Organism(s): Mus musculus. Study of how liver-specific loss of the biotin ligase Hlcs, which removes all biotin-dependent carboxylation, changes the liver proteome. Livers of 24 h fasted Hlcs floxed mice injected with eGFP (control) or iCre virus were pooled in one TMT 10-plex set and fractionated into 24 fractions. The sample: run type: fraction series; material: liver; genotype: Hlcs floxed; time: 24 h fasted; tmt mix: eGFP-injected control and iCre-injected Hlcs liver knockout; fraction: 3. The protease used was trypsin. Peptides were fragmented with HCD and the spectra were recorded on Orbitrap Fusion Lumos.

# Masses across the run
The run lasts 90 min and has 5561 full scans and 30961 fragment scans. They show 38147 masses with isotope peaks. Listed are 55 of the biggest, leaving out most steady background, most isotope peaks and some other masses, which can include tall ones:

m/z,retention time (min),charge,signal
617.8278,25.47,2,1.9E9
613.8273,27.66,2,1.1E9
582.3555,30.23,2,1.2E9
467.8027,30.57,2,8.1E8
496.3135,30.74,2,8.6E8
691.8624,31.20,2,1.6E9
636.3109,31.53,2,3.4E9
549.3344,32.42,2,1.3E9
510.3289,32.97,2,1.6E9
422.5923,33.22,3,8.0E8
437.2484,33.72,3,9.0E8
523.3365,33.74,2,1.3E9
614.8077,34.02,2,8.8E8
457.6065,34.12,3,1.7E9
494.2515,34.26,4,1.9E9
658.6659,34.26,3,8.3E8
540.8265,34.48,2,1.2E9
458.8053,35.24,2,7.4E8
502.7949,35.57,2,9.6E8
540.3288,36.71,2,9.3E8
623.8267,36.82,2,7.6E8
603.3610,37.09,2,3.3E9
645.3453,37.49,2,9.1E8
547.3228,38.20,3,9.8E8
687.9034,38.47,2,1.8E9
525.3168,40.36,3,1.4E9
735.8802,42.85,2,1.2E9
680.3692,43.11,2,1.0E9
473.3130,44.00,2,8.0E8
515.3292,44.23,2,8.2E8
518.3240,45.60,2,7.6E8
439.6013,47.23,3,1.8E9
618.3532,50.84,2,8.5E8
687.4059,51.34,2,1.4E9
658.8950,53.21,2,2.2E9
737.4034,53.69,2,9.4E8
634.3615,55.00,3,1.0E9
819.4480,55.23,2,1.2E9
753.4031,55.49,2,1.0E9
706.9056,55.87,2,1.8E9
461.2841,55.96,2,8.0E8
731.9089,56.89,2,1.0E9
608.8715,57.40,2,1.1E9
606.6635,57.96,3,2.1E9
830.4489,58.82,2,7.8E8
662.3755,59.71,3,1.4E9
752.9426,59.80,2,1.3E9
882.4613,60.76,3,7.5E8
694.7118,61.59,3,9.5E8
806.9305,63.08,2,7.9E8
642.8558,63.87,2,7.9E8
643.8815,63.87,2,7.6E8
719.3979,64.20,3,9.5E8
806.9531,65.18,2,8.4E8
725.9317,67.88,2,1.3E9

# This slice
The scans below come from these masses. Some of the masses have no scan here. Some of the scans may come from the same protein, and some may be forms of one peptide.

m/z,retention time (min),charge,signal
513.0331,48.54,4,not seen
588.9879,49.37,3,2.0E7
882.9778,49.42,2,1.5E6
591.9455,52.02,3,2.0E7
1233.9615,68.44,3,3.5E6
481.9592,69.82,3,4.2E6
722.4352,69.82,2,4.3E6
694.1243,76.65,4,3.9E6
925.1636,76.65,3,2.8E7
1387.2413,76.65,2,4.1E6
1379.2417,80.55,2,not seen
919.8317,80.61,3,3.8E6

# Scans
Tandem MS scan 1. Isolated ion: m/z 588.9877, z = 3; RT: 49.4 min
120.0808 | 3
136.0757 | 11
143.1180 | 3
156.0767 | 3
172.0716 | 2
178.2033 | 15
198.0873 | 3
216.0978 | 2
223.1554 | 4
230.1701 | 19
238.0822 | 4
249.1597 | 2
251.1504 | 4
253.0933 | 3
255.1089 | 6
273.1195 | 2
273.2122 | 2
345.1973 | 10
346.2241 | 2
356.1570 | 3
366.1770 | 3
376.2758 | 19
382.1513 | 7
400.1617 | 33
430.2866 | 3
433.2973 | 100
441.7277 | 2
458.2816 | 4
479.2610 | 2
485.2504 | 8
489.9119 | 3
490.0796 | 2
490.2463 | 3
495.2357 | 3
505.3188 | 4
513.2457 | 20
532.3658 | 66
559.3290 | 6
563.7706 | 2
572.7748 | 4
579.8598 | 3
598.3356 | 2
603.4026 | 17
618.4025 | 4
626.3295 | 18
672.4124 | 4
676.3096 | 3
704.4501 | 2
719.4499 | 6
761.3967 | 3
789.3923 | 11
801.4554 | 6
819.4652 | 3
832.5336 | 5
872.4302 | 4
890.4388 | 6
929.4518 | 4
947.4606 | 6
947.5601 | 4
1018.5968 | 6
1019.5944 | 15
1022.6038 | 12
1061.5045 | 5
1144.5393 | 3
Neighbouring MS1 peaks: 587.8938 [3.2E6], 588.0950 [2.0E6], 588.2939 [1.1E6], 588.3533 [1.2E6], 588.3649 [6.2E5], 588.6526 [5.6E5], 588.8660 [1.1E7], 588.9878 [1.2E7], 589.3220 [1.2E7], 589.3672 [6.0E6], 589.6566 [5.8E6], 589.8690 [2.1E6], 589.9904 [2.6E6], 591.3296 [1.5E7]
ID: FDHILYTGNTAVGK[TMT6plex]
Est. probability: 0.99
Source protein: Aldehyde dehydrogenase family 3 member A2 (Aldh3a2, P47740)
Interpreted peaks:
y2 433.2973
y3 532.3658
b3 400.1617
b4 513.2457
tag ion 230.1701
y1 376.2758
b5 626.3295
y4 603.4026
b6 789.3923
imm(Y) 136.0757
a4 485.2504
b3-18 382.1513
int. TGN-18 255.1089
b8 947.4606
b7 890.4388
b9 1061.5045
int. HI 251.1504
b10-18^2+ 572.7748
b8-18 929.4518
b7-18 872.4302
int. HI-28 223.1554
a6 761.3967
int. DH 253.0933
int. NT-18 198.0873
b4-18 495.2357
b10-18 1144.5393
int. DHI 366.1770
imm(F) 120.0808
int. NT 216.0978
int. GN 172.0716
int. TGN 273.1195
a5 598.3356
y5 704.4501
int. DHIL 479.2610

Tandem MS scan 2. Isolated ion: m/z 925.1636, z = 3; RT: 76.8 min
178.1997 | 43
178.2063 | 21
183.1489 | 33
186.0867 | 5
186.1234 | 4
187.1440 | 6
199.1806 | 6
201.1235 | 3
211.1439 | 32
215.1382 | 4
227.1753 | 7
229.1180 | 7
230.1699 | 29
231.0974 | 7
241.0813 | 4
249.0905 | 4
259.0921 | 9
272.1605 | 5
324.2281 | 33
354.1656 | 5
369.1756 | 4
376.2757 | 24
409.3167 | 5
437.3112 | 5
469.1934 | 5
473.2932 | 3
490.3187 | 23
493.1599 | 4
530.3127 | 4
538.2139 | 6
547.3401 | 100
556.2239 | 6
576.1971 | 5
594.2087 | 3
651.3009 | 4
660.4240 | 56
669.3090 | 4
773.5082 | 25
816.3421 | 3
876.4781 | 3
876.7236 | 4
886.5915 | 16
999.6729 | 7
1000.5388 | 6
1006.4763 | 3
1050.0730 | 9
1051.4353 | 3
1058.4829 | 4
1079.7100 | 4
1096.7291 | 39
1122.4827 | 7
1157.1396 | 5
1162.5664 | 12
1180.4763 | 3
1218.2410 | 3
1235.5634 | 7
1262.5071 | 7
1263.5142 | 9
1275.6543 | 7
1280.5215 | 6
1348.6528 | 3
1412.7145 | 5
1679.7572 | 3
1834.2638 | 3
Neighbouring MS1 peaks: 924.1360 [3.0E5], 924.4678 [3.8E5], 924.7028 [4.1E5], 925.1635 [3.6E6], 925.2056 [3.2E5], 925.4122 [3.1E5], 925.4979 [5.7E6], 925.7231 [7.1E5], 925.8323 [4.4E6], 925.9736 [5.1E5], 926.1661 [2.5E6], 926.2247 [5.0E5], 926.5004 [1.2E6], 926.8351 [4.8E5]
ID: EELDSLM[Oxidation]TDETIANVPILILGNK[TMT6plex]
Est. probability: 0.90
Source protein: Small COPII coat GTPase SAR1B (Sar1b, Q9CQC9)
Interpreted peaks:
y3 547.3401
y4 660.4240
y8 1096.7291
int. PI-28 183.1489
int. PIL 324.2281
int. PI 211.1439
tag ion 230.1699
y5 773.5082
y1 376.2757
y2 490.3187
y6 886.5915
b11-18 isotope 1263.5142
b2 259.0921
a2 231.0974
int. LD 229.1180
int. IL 227.1753
b11-18 1262.5071
y7 999.6729
int. IL-28 199.1806
b5-18 556.2239
int. TI-28 187.1440
b11 1280.5215
b3-18 354.1656
int. AN 186.0867
b4-18 469.1934
int. PILI 437.3112
int. M[Oxidation]T 249.0905
y8-17 1079.7100
y3-17 530.3127
b6-18 669.3090
b2-18 241.0813
int. TI 215.1382
int. M[Oxidation]TDE 493.1599
int. SL 201.1235
b7-18 816.3421
y2-17 473.2932

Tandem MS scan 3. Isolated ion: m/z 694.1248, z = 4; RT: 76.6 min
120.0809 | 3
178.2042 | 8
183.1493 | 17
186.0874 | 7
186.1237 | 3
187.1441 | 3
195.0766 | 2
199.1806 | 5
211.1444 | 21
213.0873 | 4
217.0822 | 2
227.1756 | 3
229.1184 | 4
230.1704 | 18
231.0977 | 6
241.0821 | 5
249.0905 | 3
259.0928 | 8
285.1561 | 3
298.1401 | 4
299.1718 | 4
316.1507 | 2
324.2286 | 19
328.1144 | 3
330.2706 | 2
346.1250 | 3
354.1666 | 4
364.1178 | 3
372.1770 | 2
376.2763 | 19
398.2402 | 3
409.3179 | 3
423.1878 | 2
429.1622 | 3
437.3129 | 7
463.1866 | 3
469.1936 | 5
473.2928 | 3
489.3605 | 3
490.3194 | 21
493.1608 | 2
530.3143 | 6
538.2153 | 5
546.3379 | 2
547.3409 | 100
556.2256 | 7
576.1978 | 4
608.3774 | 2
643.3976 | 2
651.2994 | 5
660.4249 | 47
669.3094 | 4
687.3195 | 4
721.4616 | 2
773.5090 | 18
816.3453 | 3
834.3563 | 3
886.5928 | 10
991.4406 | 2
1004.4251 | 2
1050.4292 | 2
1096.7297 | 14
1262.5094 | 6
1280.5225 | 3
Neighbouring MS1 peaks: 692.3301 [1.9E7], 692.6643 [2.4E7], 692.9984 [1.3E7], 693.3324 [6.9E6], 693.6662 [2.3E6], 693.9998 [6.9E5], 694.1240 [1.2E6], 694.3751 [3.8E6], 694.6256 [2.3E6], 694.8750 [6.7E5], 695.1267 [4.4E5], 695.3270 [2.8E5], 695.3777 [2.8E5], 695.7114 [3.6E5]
Same neutral mass as scan 2, in a different charge state and at about the same time. The peaks in common include scan 2's b11, y1, y2, y3, y4, y5, y6 and y8.
ID: EELDSLM[Oxidation]TDETIANVPILILGNK[TMT6plex]
Est. probability: 0.99
Source protein: Small COPII coat GTPase SAR1B (Sar1b, Q9CQC9)
Interpreted peaks:
y3 547.3409
y4 660.4249
y2 490.3194
int. PI 211.1444
int. PIL 324.2286
y1 376.2763
tag ion 230.1704
y5 773.5090
int. PI-28 183.1493
y8 1096.7297
y6 886.5928
b2 259.0928
b5-18 556.2256
int. AN 186.0874
int. PILI 437.3129
a2 231.0977
b11-18 1262.5094
y3-17 530.3143
b2-18 241.0821
int. IL-28 199.1806
b4-18 469.1936
b3-18 354.1666
b6-18 669.3094
int. LD 229.1184
int. IAN 299.1718
int. LDS-18 298.1401
b6 687.3195
int. IL 227.1756
int. M[Oxidation]T 249.0905
int. TDE 346.1250
b7-18 816.3453
b7 834.3563
b11 1280.5225
int. M[Oxidation]TD 364.1178
y2-17 473.2928
int. DSLM[Oxidation] 463.1866
int. TDE-18 328.1144
int. IANV 398.2402
int. ANV 285.1561
int. M[Oxidation]TDE 493.1608
int. TD 217.0822
b9 1050.4292
b3 372.1770
int. LDS 316.1507
y4-17 643.3976

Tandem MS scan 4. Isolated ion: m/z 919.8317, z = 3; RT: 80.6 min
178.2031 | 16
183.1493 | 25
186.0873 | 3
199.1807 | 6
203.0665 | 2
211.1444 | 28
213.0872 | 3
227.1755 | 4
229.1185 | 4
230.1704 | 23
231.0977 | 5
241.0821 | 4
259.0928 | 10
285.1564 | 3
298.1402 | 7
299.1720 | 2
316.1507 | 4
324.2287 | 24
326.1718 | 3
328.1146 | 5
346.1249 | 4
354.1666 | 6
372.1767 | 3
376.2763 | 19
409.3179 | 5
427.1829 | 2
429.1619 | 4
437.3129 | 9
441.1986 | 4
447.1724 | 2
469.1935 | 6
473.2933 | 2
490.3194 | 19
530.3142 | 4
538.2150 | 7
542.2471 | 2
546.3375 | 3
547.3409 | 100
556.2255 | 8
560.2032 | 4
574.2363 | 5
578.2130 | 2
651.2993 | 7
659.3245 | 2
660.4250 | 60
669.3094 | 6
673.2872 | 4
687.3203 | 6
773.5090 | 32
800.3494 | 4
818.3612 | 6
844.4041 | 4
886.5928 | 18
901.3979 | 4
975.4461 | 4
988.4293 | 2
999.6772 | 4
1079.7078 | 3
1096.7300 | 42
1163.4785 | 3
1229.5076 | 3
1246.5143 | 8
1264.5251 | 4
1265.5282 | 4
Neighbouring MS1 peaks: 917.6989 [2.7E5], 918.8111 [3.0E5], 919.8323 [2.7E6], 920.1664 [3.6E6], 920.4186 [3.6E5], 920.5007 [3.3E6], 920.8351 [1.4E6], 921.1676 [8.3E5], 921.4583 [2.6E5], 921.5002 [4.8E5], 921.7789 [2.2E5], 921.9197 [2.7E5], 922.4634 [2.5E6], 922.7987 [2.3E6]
Relative to scan 2, this peptide measures about 16.00 Da lighter. Recurring here: that scan's y1, y2, y3, y4, y5, y6, y7 and y8. Shifted by that mass: scan 2's b11 to 1264.5251.
ID: EELDSLMTDETIANVPILILGNK[TMT6plex]
Est. probability: 0.99
Source protein: Small COPII coat GTPase SAR1B (Sar1b, Q9CQC9)
Interpreted peaks:
y3 547.3409
y4 660.4250
y8 1096.7300
y5 773.5090
int. PI 211.1444
int. PI-28 183.1493
int. PIL 324.2287
tag ion 230.1704
y1 376.2763
y2 490.3194
y6 886.5928
b2 259.0928
int. PILI 437.3129
b11-18 1246.5143
b5-18 556.2255
int. LDS-18 298.1402
b6-18 669.3094
b6 687.3203
int. IL-28 199.1807
b4-18 469.1935
b7 818.3612
b3-18 354.1666
a2 231.0977
b5 574.2363
int. TDE-18 328.1146
int. LDS 316.1507
b2-18 241.0821
int. TDE 346.1249
b7-18 800.3494
y7 999.6772
b11 isotope 1265.5282
int. LD 229.1185
y3-17 530.3142
b11 1264.5251
int. IL 227.1755
b8-18 901.3979
y8-17 1079.7078
b10 1163.4785
int. AN 186.0873
int. ANV 285.1564
b3 372.1767
int. TDET 447.1724
int. DS 203.0665
int. IAN 299.1720
y2-17 473.2933
a6 659.3245

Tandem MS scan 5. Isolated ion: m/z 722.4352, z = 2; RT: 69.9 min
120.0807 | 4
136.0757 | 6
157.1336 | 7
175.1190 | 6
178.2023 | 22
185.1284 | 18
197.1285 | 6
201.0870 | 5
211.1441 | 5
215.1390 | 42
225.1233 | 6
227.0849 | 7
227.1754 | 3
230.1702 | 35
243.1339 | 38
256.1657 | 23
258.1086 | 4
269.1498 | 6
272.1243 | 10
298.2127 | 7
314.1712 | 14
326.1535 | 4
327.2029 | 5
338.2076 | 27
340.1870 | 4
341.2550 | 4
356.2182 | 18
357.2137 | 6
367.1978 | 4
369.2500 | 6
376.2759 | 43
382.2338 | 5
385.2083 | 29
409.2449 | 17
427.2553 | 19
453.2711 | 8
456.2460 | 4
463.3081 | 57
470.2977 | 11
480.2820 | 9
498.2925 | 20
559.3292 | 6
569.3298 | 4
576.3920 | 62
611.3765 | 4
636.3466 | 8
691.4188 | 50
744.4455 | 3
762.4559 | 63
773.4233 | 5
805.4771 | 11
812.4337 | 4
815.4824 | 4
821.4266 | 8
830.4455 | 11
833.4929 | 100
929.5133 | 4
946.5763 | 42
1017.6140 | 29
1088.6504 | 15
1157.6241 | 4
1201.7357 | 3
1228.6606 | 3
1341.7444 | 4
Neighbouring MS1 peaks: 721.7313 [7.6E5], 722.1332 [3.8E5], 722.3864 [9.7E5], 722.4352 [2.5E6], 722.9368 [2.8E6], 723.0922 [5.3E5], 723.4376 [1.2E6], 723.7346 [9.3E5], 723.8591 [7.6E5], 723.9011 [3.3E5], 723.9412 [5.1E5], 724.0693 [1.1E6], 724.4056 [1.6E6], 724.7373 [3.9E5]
ID: EILAAIAADLSK[TMT6plex]
Est. probability: 0.99
Source protein: Aldehyde dehydrogenase family 3 member A2 (Aldh3a2, P47740)
Interpreted peaks:
y6 833.4929
y5 762.4559
y3 576.3920
y2 463.3081
y4 691.4188
y1 376.2759
a2 215.1390
y7 946.5763
b2 243.1339
tag ion 230.1702
y8 1017.6140
b3-18 338.2076
int. LAA 256.1657
b5 498.2925
b4 427.2553
b3 356.2182
int. LA 185.1284
b4-18 409.2449
y9 1088.6504
a5 470.2977
b5-18 480.2820
int. LA-28 157.1336
int. ILA 298.2127
b2-18 225.1233
int. ILAA 369.2500
int. AAIA 327.2029
b6 611.3765
y6-18 815.4824
int. AAD 258.1086
y5-18 744.4455
y10 1201.7357
int. IL 227.1754

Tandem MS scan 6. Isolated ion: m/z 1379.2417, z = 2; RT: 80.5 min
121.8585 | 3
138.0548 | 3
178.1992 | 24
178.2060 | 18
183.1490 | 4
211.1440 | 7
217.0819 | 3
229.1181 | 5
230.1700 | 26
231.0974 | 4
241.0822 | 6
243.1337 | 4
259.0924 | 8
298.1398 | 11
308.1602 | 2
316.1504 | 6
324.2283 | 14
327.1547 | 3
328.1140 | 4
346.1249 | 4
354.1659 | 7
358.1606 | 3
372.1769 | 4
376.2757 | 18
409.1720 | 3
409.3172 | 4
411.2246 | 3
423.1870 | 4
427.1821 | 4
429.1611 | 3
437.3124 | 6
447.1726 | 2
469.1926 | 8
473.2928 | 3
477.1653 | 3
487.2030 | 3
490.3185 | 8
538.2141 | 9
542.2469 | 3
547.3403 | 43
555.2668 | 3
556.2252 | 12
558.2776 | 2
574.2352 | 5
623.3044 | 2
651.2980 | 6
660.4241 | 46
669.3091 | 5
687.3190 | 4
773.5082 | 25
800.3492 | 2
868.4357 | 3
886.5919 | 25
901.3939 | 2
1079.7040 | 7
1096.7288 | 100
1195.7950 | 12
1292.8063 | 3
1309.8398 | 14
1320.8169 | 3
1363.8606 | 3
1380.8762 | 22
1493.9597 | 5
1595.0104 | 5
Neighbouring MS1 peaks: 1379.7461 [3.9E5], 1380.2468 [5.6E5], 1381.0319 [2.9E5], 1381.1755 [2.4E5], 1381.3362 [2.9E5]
The same neutral mass as scan 4, in a different charge state and at about the same time. Shared peaks include that scan's b6, y1, y2, y3, y4, y5, y6 and y8.
ID: EELDSLMTDETIANVPILILGNK[TMT6plex]
Est. probability: 0.99
Source protein: Small COPII coat GTPase SAR1B (Sar1b, Q9CQC9)
Interpreted peaks:
y8 1096.7288
y4 660.4241
y3 547.3403
tag ion 230.1700
y6 886.5919
y5 773.5082
y11 1380.8762
y1 376.2757
y10 1309.8398
int. PIL 324.2283
b5-18 556.2252
y9 1195.7950
int. LDS-18 298.1398
b2 259.0924
b4-18 469.1926
y2 490.3185
b3-18 354.1659
y8-17 1079.7040
int. PI 211.1440
int. LDS 316.1504
b2-18 241.0822
int. PILI 437.3124
b6-18 669.3091
y12 1493.9597
int. LD 229.1181
y13 1595.0104
b5 574.2352
a2 231.0974
int. TDE-18 328.1140
b6 687.3190
int. TDE 346.1249
b3 372.1769
int. PI-28 183.1490
int. EL 243.1337
int. MTDE 477.1653
int. ELD 358.1606
b4 487.2030
y11-17 1363.8606
y10-17 1292.8063
int. TD 217.0819
y2-17 473.2928
b8-18 901.3939
b7-18 800.3492
int. TDET 447.1726

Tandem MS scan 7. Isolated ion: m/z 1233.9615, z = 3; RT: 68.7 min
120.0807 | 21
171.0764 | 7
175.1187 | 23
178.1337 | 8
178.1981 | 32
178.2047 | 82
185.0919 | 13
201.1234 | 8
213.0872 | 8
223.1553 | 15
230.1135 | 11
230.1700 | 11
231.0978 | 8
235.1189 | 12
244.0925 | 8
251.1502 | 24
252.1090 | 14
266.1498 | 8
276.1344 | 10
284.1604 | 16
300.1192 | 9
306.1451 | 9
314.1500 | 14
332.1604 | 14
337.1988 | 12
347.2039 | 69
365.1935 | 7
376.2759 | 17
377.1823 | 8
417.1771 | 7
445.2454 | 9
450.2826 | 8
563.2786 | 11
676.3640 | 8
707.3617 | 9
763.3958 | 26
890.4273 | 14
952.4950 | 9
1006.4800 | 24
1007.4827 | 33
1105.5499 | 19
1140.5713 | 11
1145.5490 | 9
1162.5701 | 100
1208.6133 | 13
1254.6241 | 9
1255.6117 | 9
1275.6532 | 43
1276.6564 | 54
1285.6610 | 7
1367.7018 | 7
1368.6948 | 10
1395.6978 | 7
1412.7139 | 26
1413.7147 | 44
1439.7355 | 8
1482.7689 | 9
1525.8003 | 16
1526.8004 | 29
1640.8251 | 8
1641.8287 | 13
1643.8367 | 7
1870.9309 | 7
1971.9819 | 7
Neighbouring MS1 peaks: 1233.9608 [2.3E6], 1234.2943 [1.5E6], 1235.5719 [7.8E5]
ID: unknown

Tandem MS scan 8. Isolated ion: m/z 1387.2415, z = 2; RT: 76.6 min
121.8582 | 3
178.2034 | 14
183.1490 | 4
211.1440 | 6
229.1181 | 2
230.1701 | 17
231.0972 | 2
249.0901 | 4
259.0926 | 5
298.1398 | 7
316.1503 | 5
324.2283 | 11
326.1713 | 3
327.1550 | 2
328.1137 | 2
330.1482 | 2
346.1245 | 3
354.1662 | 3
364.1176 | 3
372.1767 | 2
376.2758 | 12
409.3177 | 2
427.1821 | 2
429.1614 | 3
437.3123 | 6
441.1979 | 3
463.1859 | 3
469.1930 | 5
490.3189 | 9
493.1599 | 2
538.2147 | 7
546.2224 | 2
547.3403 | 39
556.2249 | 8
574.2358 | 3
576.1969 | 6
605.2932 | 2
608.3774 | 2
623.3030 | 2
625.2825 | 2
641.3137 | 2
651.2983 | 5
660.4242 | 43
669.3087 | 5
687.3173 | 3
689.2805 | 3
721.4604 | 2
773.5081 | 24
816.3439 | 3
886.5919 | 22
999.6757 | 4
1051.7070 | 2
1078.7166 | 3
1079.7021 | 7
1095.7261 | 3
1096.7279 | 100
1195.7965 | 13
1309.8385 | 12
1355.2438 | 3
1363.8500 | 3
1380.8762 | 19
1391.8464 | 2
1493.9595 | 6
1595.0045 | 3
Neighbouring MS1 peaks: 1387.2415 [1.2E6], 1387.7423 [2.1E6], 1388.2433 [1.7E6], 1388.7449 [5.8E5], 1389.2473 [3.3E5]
The same neutral mass as scan 2, at another charge and at about the same time. The peaks in common include that scan's y1, y2, y3, y4, y5, y6, y7 and y8.
ID: EELDSLM[Oxidation]TDETIANVPILILGNK[TMT6plex]
Est. probability: 0.99
Source protein: Small COPII coat GTPase SAR1B (Sar1b, Q9CQC9)
Interpreted peaks:
y8 1096.7279
y4 660.4242
y3 547.3403
y5 773.5081
y6 886.5919
y11 1380.8762
tag ion 230.1701
y9 1195.7965
y1 376.2758
y10 1309.8385
int. PIL 324.2283
y2 490.3189
b5-18 556.2249
int. LDS-18 298.1398
y8-17 1079.7021
int. PILI 437.3123
int. PI 211.1440
y12 1493.9595
b2 259.0926
int. LDS 316.1503
b6-18 669.3087
b4-18 469.1930
int. M[Oxidation]T 249.0901
int. PI-28 183.1490
y7 999.6757
y13 1595.0045
int. M[Oxidation]TD 364.1176
b7-18 816.3439
b3-18 354.1662
int. DSLM[Oxidation] 463.1859
y11-17 1363.8500
b5 574.2358
b6 687.3173
precursor-64^2+ 1355.2438
int. TDE 346.1245
a2 231.0972
int. LD 229.1181
b3 372.1767
int. M[Oxidation]TDE 493.1599
int. TDE-18 328.1137

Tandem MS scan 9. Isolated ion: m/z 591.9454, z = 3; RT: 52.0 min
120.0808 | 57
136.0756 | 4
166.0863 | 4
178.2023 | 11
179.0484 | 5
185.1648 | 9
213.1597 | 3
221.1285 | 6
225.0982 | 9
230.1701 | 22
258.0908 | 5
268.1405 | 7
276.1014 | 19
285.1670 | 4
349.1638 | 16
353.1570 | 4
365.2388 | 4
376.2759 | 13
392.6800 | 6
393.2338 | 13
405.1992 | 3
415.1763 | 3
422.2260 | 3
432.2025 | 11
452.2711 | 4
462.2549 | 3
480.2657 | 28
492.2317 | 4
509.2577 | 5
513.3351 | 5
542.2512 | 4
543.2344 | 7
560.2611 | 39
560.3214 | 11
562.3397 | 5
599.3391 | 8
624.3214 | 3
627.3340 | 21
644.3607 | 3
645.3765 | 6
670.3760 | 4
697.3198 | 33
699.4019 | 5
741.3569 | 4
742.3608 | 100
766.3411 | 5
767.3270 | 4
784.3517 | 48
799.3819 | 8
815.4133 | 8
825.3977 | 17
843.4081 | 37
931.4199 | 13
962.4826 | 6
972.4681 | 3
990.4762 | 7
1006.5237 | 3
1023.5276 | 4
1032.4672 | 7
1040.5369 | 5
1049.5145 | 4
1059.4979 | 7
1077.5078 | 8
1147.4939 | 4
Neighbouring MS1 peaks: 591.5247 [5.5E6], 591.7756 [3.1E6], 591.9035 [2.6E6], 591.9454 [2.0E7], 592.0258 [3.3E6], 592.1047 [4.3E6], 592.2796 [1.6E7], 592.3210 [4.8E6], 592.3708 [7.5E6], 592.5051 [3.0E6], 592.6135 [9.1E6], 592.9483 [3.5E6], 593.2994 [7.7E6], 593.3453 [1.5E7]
ID: [TMT6plex]-YSFDTFSHQRPC[Carbamidomethyl]
Est. probability: 0.99
Source protein: Aldehyde dehydrogenase family 3 member A2 (Aldh3a2, P47740)
Interpreted peaks:
b4 742.3608
imm(F) 120.0808
y6 784.3517
y4 560.2611
b5 843.4081
y5 697.3198
b2 480.2657
tag ion 230.1701
b3 627.3340
y2 276.1014
b5-18 825.3977
y5^2+ 349.1638
y7 931.4199
b1 393.2338
y3 432.2025
int. SH 225.0982
a5 815.4133
a3 599.3391
b7 1077.5078
b6 990.4762
y8 1032.4672
b7-18 1059.4979
y4-17 543.2344
a6 962.4826
y6^2+ 392.6800
y6-18 766.3411
y1 179.0484
y2-18 258.0908
int. SHQR 509.2577
a7 1049.5145
y4-18 542.2512
int. QR 285.1670
y9 1147.4939
a2 452.2711
y6-17 767.3270
a1 365.2388
imm(Y) 136.0756
int. SHQ 353.1570
b10-17^2+ 741.3569
b2-18 462.2549
int. HQR 422.2260
y3-17 415.1763
b6-18 972.4681

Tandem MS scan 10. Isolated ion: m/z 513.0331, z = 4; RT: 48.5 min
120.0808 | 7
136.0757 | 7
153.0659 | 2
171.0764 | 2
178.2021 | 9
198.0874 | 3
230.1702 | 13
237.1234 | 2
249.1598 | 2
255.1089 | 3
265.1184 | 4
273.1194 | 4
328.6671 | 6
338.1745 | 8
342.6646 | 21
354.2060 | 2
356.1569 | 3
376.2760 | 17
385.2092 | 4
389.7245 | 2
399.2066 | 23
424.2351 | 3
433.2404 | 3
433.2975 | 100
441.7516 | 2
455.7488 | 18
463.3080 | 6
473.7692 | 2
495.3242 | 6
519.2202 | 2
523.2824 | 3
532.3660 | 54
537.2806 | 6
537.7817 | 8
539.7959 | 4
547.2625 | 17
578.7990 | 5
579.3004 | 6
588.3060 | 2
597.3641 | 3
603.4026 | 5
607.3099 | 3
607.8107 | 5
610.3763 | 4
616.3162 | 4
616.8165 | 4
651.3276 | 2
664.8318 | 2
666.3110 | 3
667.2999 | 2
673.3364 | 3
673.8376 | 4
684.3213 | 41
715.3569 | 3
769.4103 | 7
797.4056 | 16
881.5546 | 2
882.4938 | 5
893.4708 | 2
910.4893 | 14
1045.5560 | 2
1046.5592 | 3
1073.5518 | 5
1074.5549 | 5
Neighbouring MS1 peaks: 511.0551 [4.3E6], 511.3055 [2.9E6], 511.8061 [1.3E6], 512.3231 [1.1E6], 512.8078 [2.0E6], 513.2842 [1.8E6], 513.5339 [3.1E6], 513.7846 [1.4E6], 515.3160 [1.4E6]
Relative to scan 1, this peptide measures about 284.16 Da heavier. Shared peaks include that scan's y1, y2, y3 and y4. Moved by the same mass: that scan's b3 to 684.3213 (b5 here), b4 to 797.4056 (b6 here), b5 to 910.4893 (b7 here), b6 to 1073.5518 (b8 here).
ID: QRFDHILYTGNTAVGK[TMT6plex]
Est. probability: 0.99
Source protein: Aldehyde dehydrogenase family 3 member A2 (Aldh3a2, P47740)
Interpreted peaks:
y2 433.2975
y3 532.3660
b5 684.3213
b6^2+ 399.2066
b5^2+ 342.6646
b7^2+ 455.7488
b4 547.2625
y1 376.2760
b6 797.4056
b7 910.4893
tag ion 230.1702
imm(Y) 136.0757
a6 769.4103
imm(F) 120.0808
b9-18^2+ isotope 579.3004
b8^2+ 537.2806
b8 isotope 1074.5549
y4 603.4026
a7 882.4938
b8 1073.5518
b9-18^2+ 578.7990
b11^2+ isotope 673.8376
b10^2+ isotope 616.8165
int. YT 265.1184
int. TGN 273.1194
b10^2+ 616.3162
b5-18 666.3110
b10-18^2+ 607.3099
int. TGN-18 255.1089
b11^2+ 673.3364
int. YT-28 237.1234
b7-17 893.4708
a8 1045.5560
b5-17 667.2999

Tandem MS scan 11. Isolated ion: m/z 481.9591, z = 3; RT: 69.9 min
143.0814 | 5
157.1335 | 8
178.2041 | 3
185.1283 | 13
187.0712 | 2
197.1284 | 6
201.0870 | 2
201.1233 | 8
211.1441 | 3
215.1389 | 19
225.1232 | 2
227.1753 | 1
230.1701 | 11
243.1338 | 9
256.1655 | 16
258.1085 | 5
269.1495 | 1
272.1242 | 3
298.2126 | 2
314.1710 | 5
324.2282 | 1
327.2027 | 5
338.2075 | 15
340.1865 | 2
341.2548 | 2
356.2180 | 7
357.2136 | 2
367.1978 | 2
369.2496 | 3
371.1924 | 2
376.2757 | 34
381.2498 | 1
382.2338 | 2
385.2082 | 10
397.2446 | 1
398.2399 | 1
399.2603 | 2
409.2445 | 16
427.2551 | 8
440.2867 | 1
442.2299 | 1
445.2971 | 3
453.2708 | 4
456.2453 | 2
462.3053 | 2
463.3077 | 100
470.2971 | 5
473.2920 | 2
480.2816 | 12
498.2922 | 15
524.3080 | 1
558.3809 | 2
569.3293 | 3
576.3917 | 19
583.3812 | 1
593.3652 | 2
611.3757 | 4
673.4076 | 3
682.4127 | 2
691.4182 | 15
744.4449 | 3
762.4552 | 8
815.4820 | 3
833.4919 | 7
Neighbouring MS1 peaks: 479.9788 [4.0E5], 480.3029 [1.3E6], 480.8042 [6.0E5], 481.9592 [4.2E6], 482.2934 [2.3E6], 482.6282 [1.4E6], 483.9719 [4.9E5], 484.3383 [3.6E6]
Same neutral mass as scan 5, in a different charge state and at about the same time. Shared peaks include scan 5's b5, b6, y1, y2, y3, y4, y5 and y6.
ID: EILAAIAADLSK[TMT6plex]
Est. probability: 0.99
Source protein: Aldehyde dehydrogenase family 3 member A2 (Aldh3a2, P47740)
Interpreted peaks:
y2 463.3077
y1 376.2757
y3 576.3917
a2 215.1389
int. LAA 256.1655
b4-18 409.2445
b3-18 338.2075
y4 691.4182
b5 498.2922
int. LA 185.1283
b5-18 480.2816
tag ion 230.1701
b2 243.1338
int. LA-28 157.1335
y5 762.4552
b4 427.2551
int. LS 201.1233
b3 356.2180
y6 833.4919
int. AAD 258.1085
a5 470.2971
int. AAIA 327.2027
int. AA 143.0814
b6 611.3757
int. ILAA 369.2496
y4-18 673.4076
y5-18 744.4449
y2-18 445.2971
y6-18 815.4820
y3-18 558.3809
int. ILA 298.2126
b6-18 593.3652
int. IAAD 371.1924
b2-18 225.1232
int. AD 187.0712
a4 399.2603
b7 682.4127
int. IL 227.1753
a6 583.3812

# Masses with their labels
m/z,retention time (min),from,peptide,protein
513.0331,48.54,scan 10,QRFDHILYTGNTAVGK[TMT6plex],Aldh3a2
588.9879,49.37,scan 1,FDHILYTGNTAVGK[TMT6plex],Aldh3a2
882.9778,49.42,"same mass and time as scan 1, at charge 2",FDHILYTGNTAVGK[TMT6plex],Aldh3a2
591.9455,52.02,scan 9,[TMT6plex]-YSFDTFSHQRPC[Carbamidomethyl],Aldh3a2
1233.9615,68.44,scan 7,unlabelled,-
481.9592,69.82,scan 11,EILAAIAADLSK[TMT6plex],Aldh3a2
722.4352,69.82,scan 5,EILAAIAADLSK[TMT6plex],Aldh3a2
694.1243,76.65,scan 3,EELDSLM[Oxidation]TDETIANVPILILGNK[TMT6plex],Sar1b
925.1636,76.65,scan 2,EELDSLM[Oxidation]TDETIANVPILILGNK[TMT6plex],Sar1b
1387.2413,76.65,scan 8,EELDSLM[Oxidation]TDETIANVPILILGNK[TMT6plex],Sar1b
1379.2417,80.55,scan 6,EELDSLMTDETIANVPILILGNK[TMT6plex],Sar1b
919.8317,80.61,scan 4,EELDSLMTDETIANVPILILGNK[TMT6plex],Sar1b

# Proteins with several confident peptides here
- Scans 1, 5, 9, 10 and 11: 4 peptides of Aldehyde dehydrogenase family 3 member A2 (Aldh3a2, P47740). These scans cover residues 40-51, 176-191 and 414-425 of its 484 residues.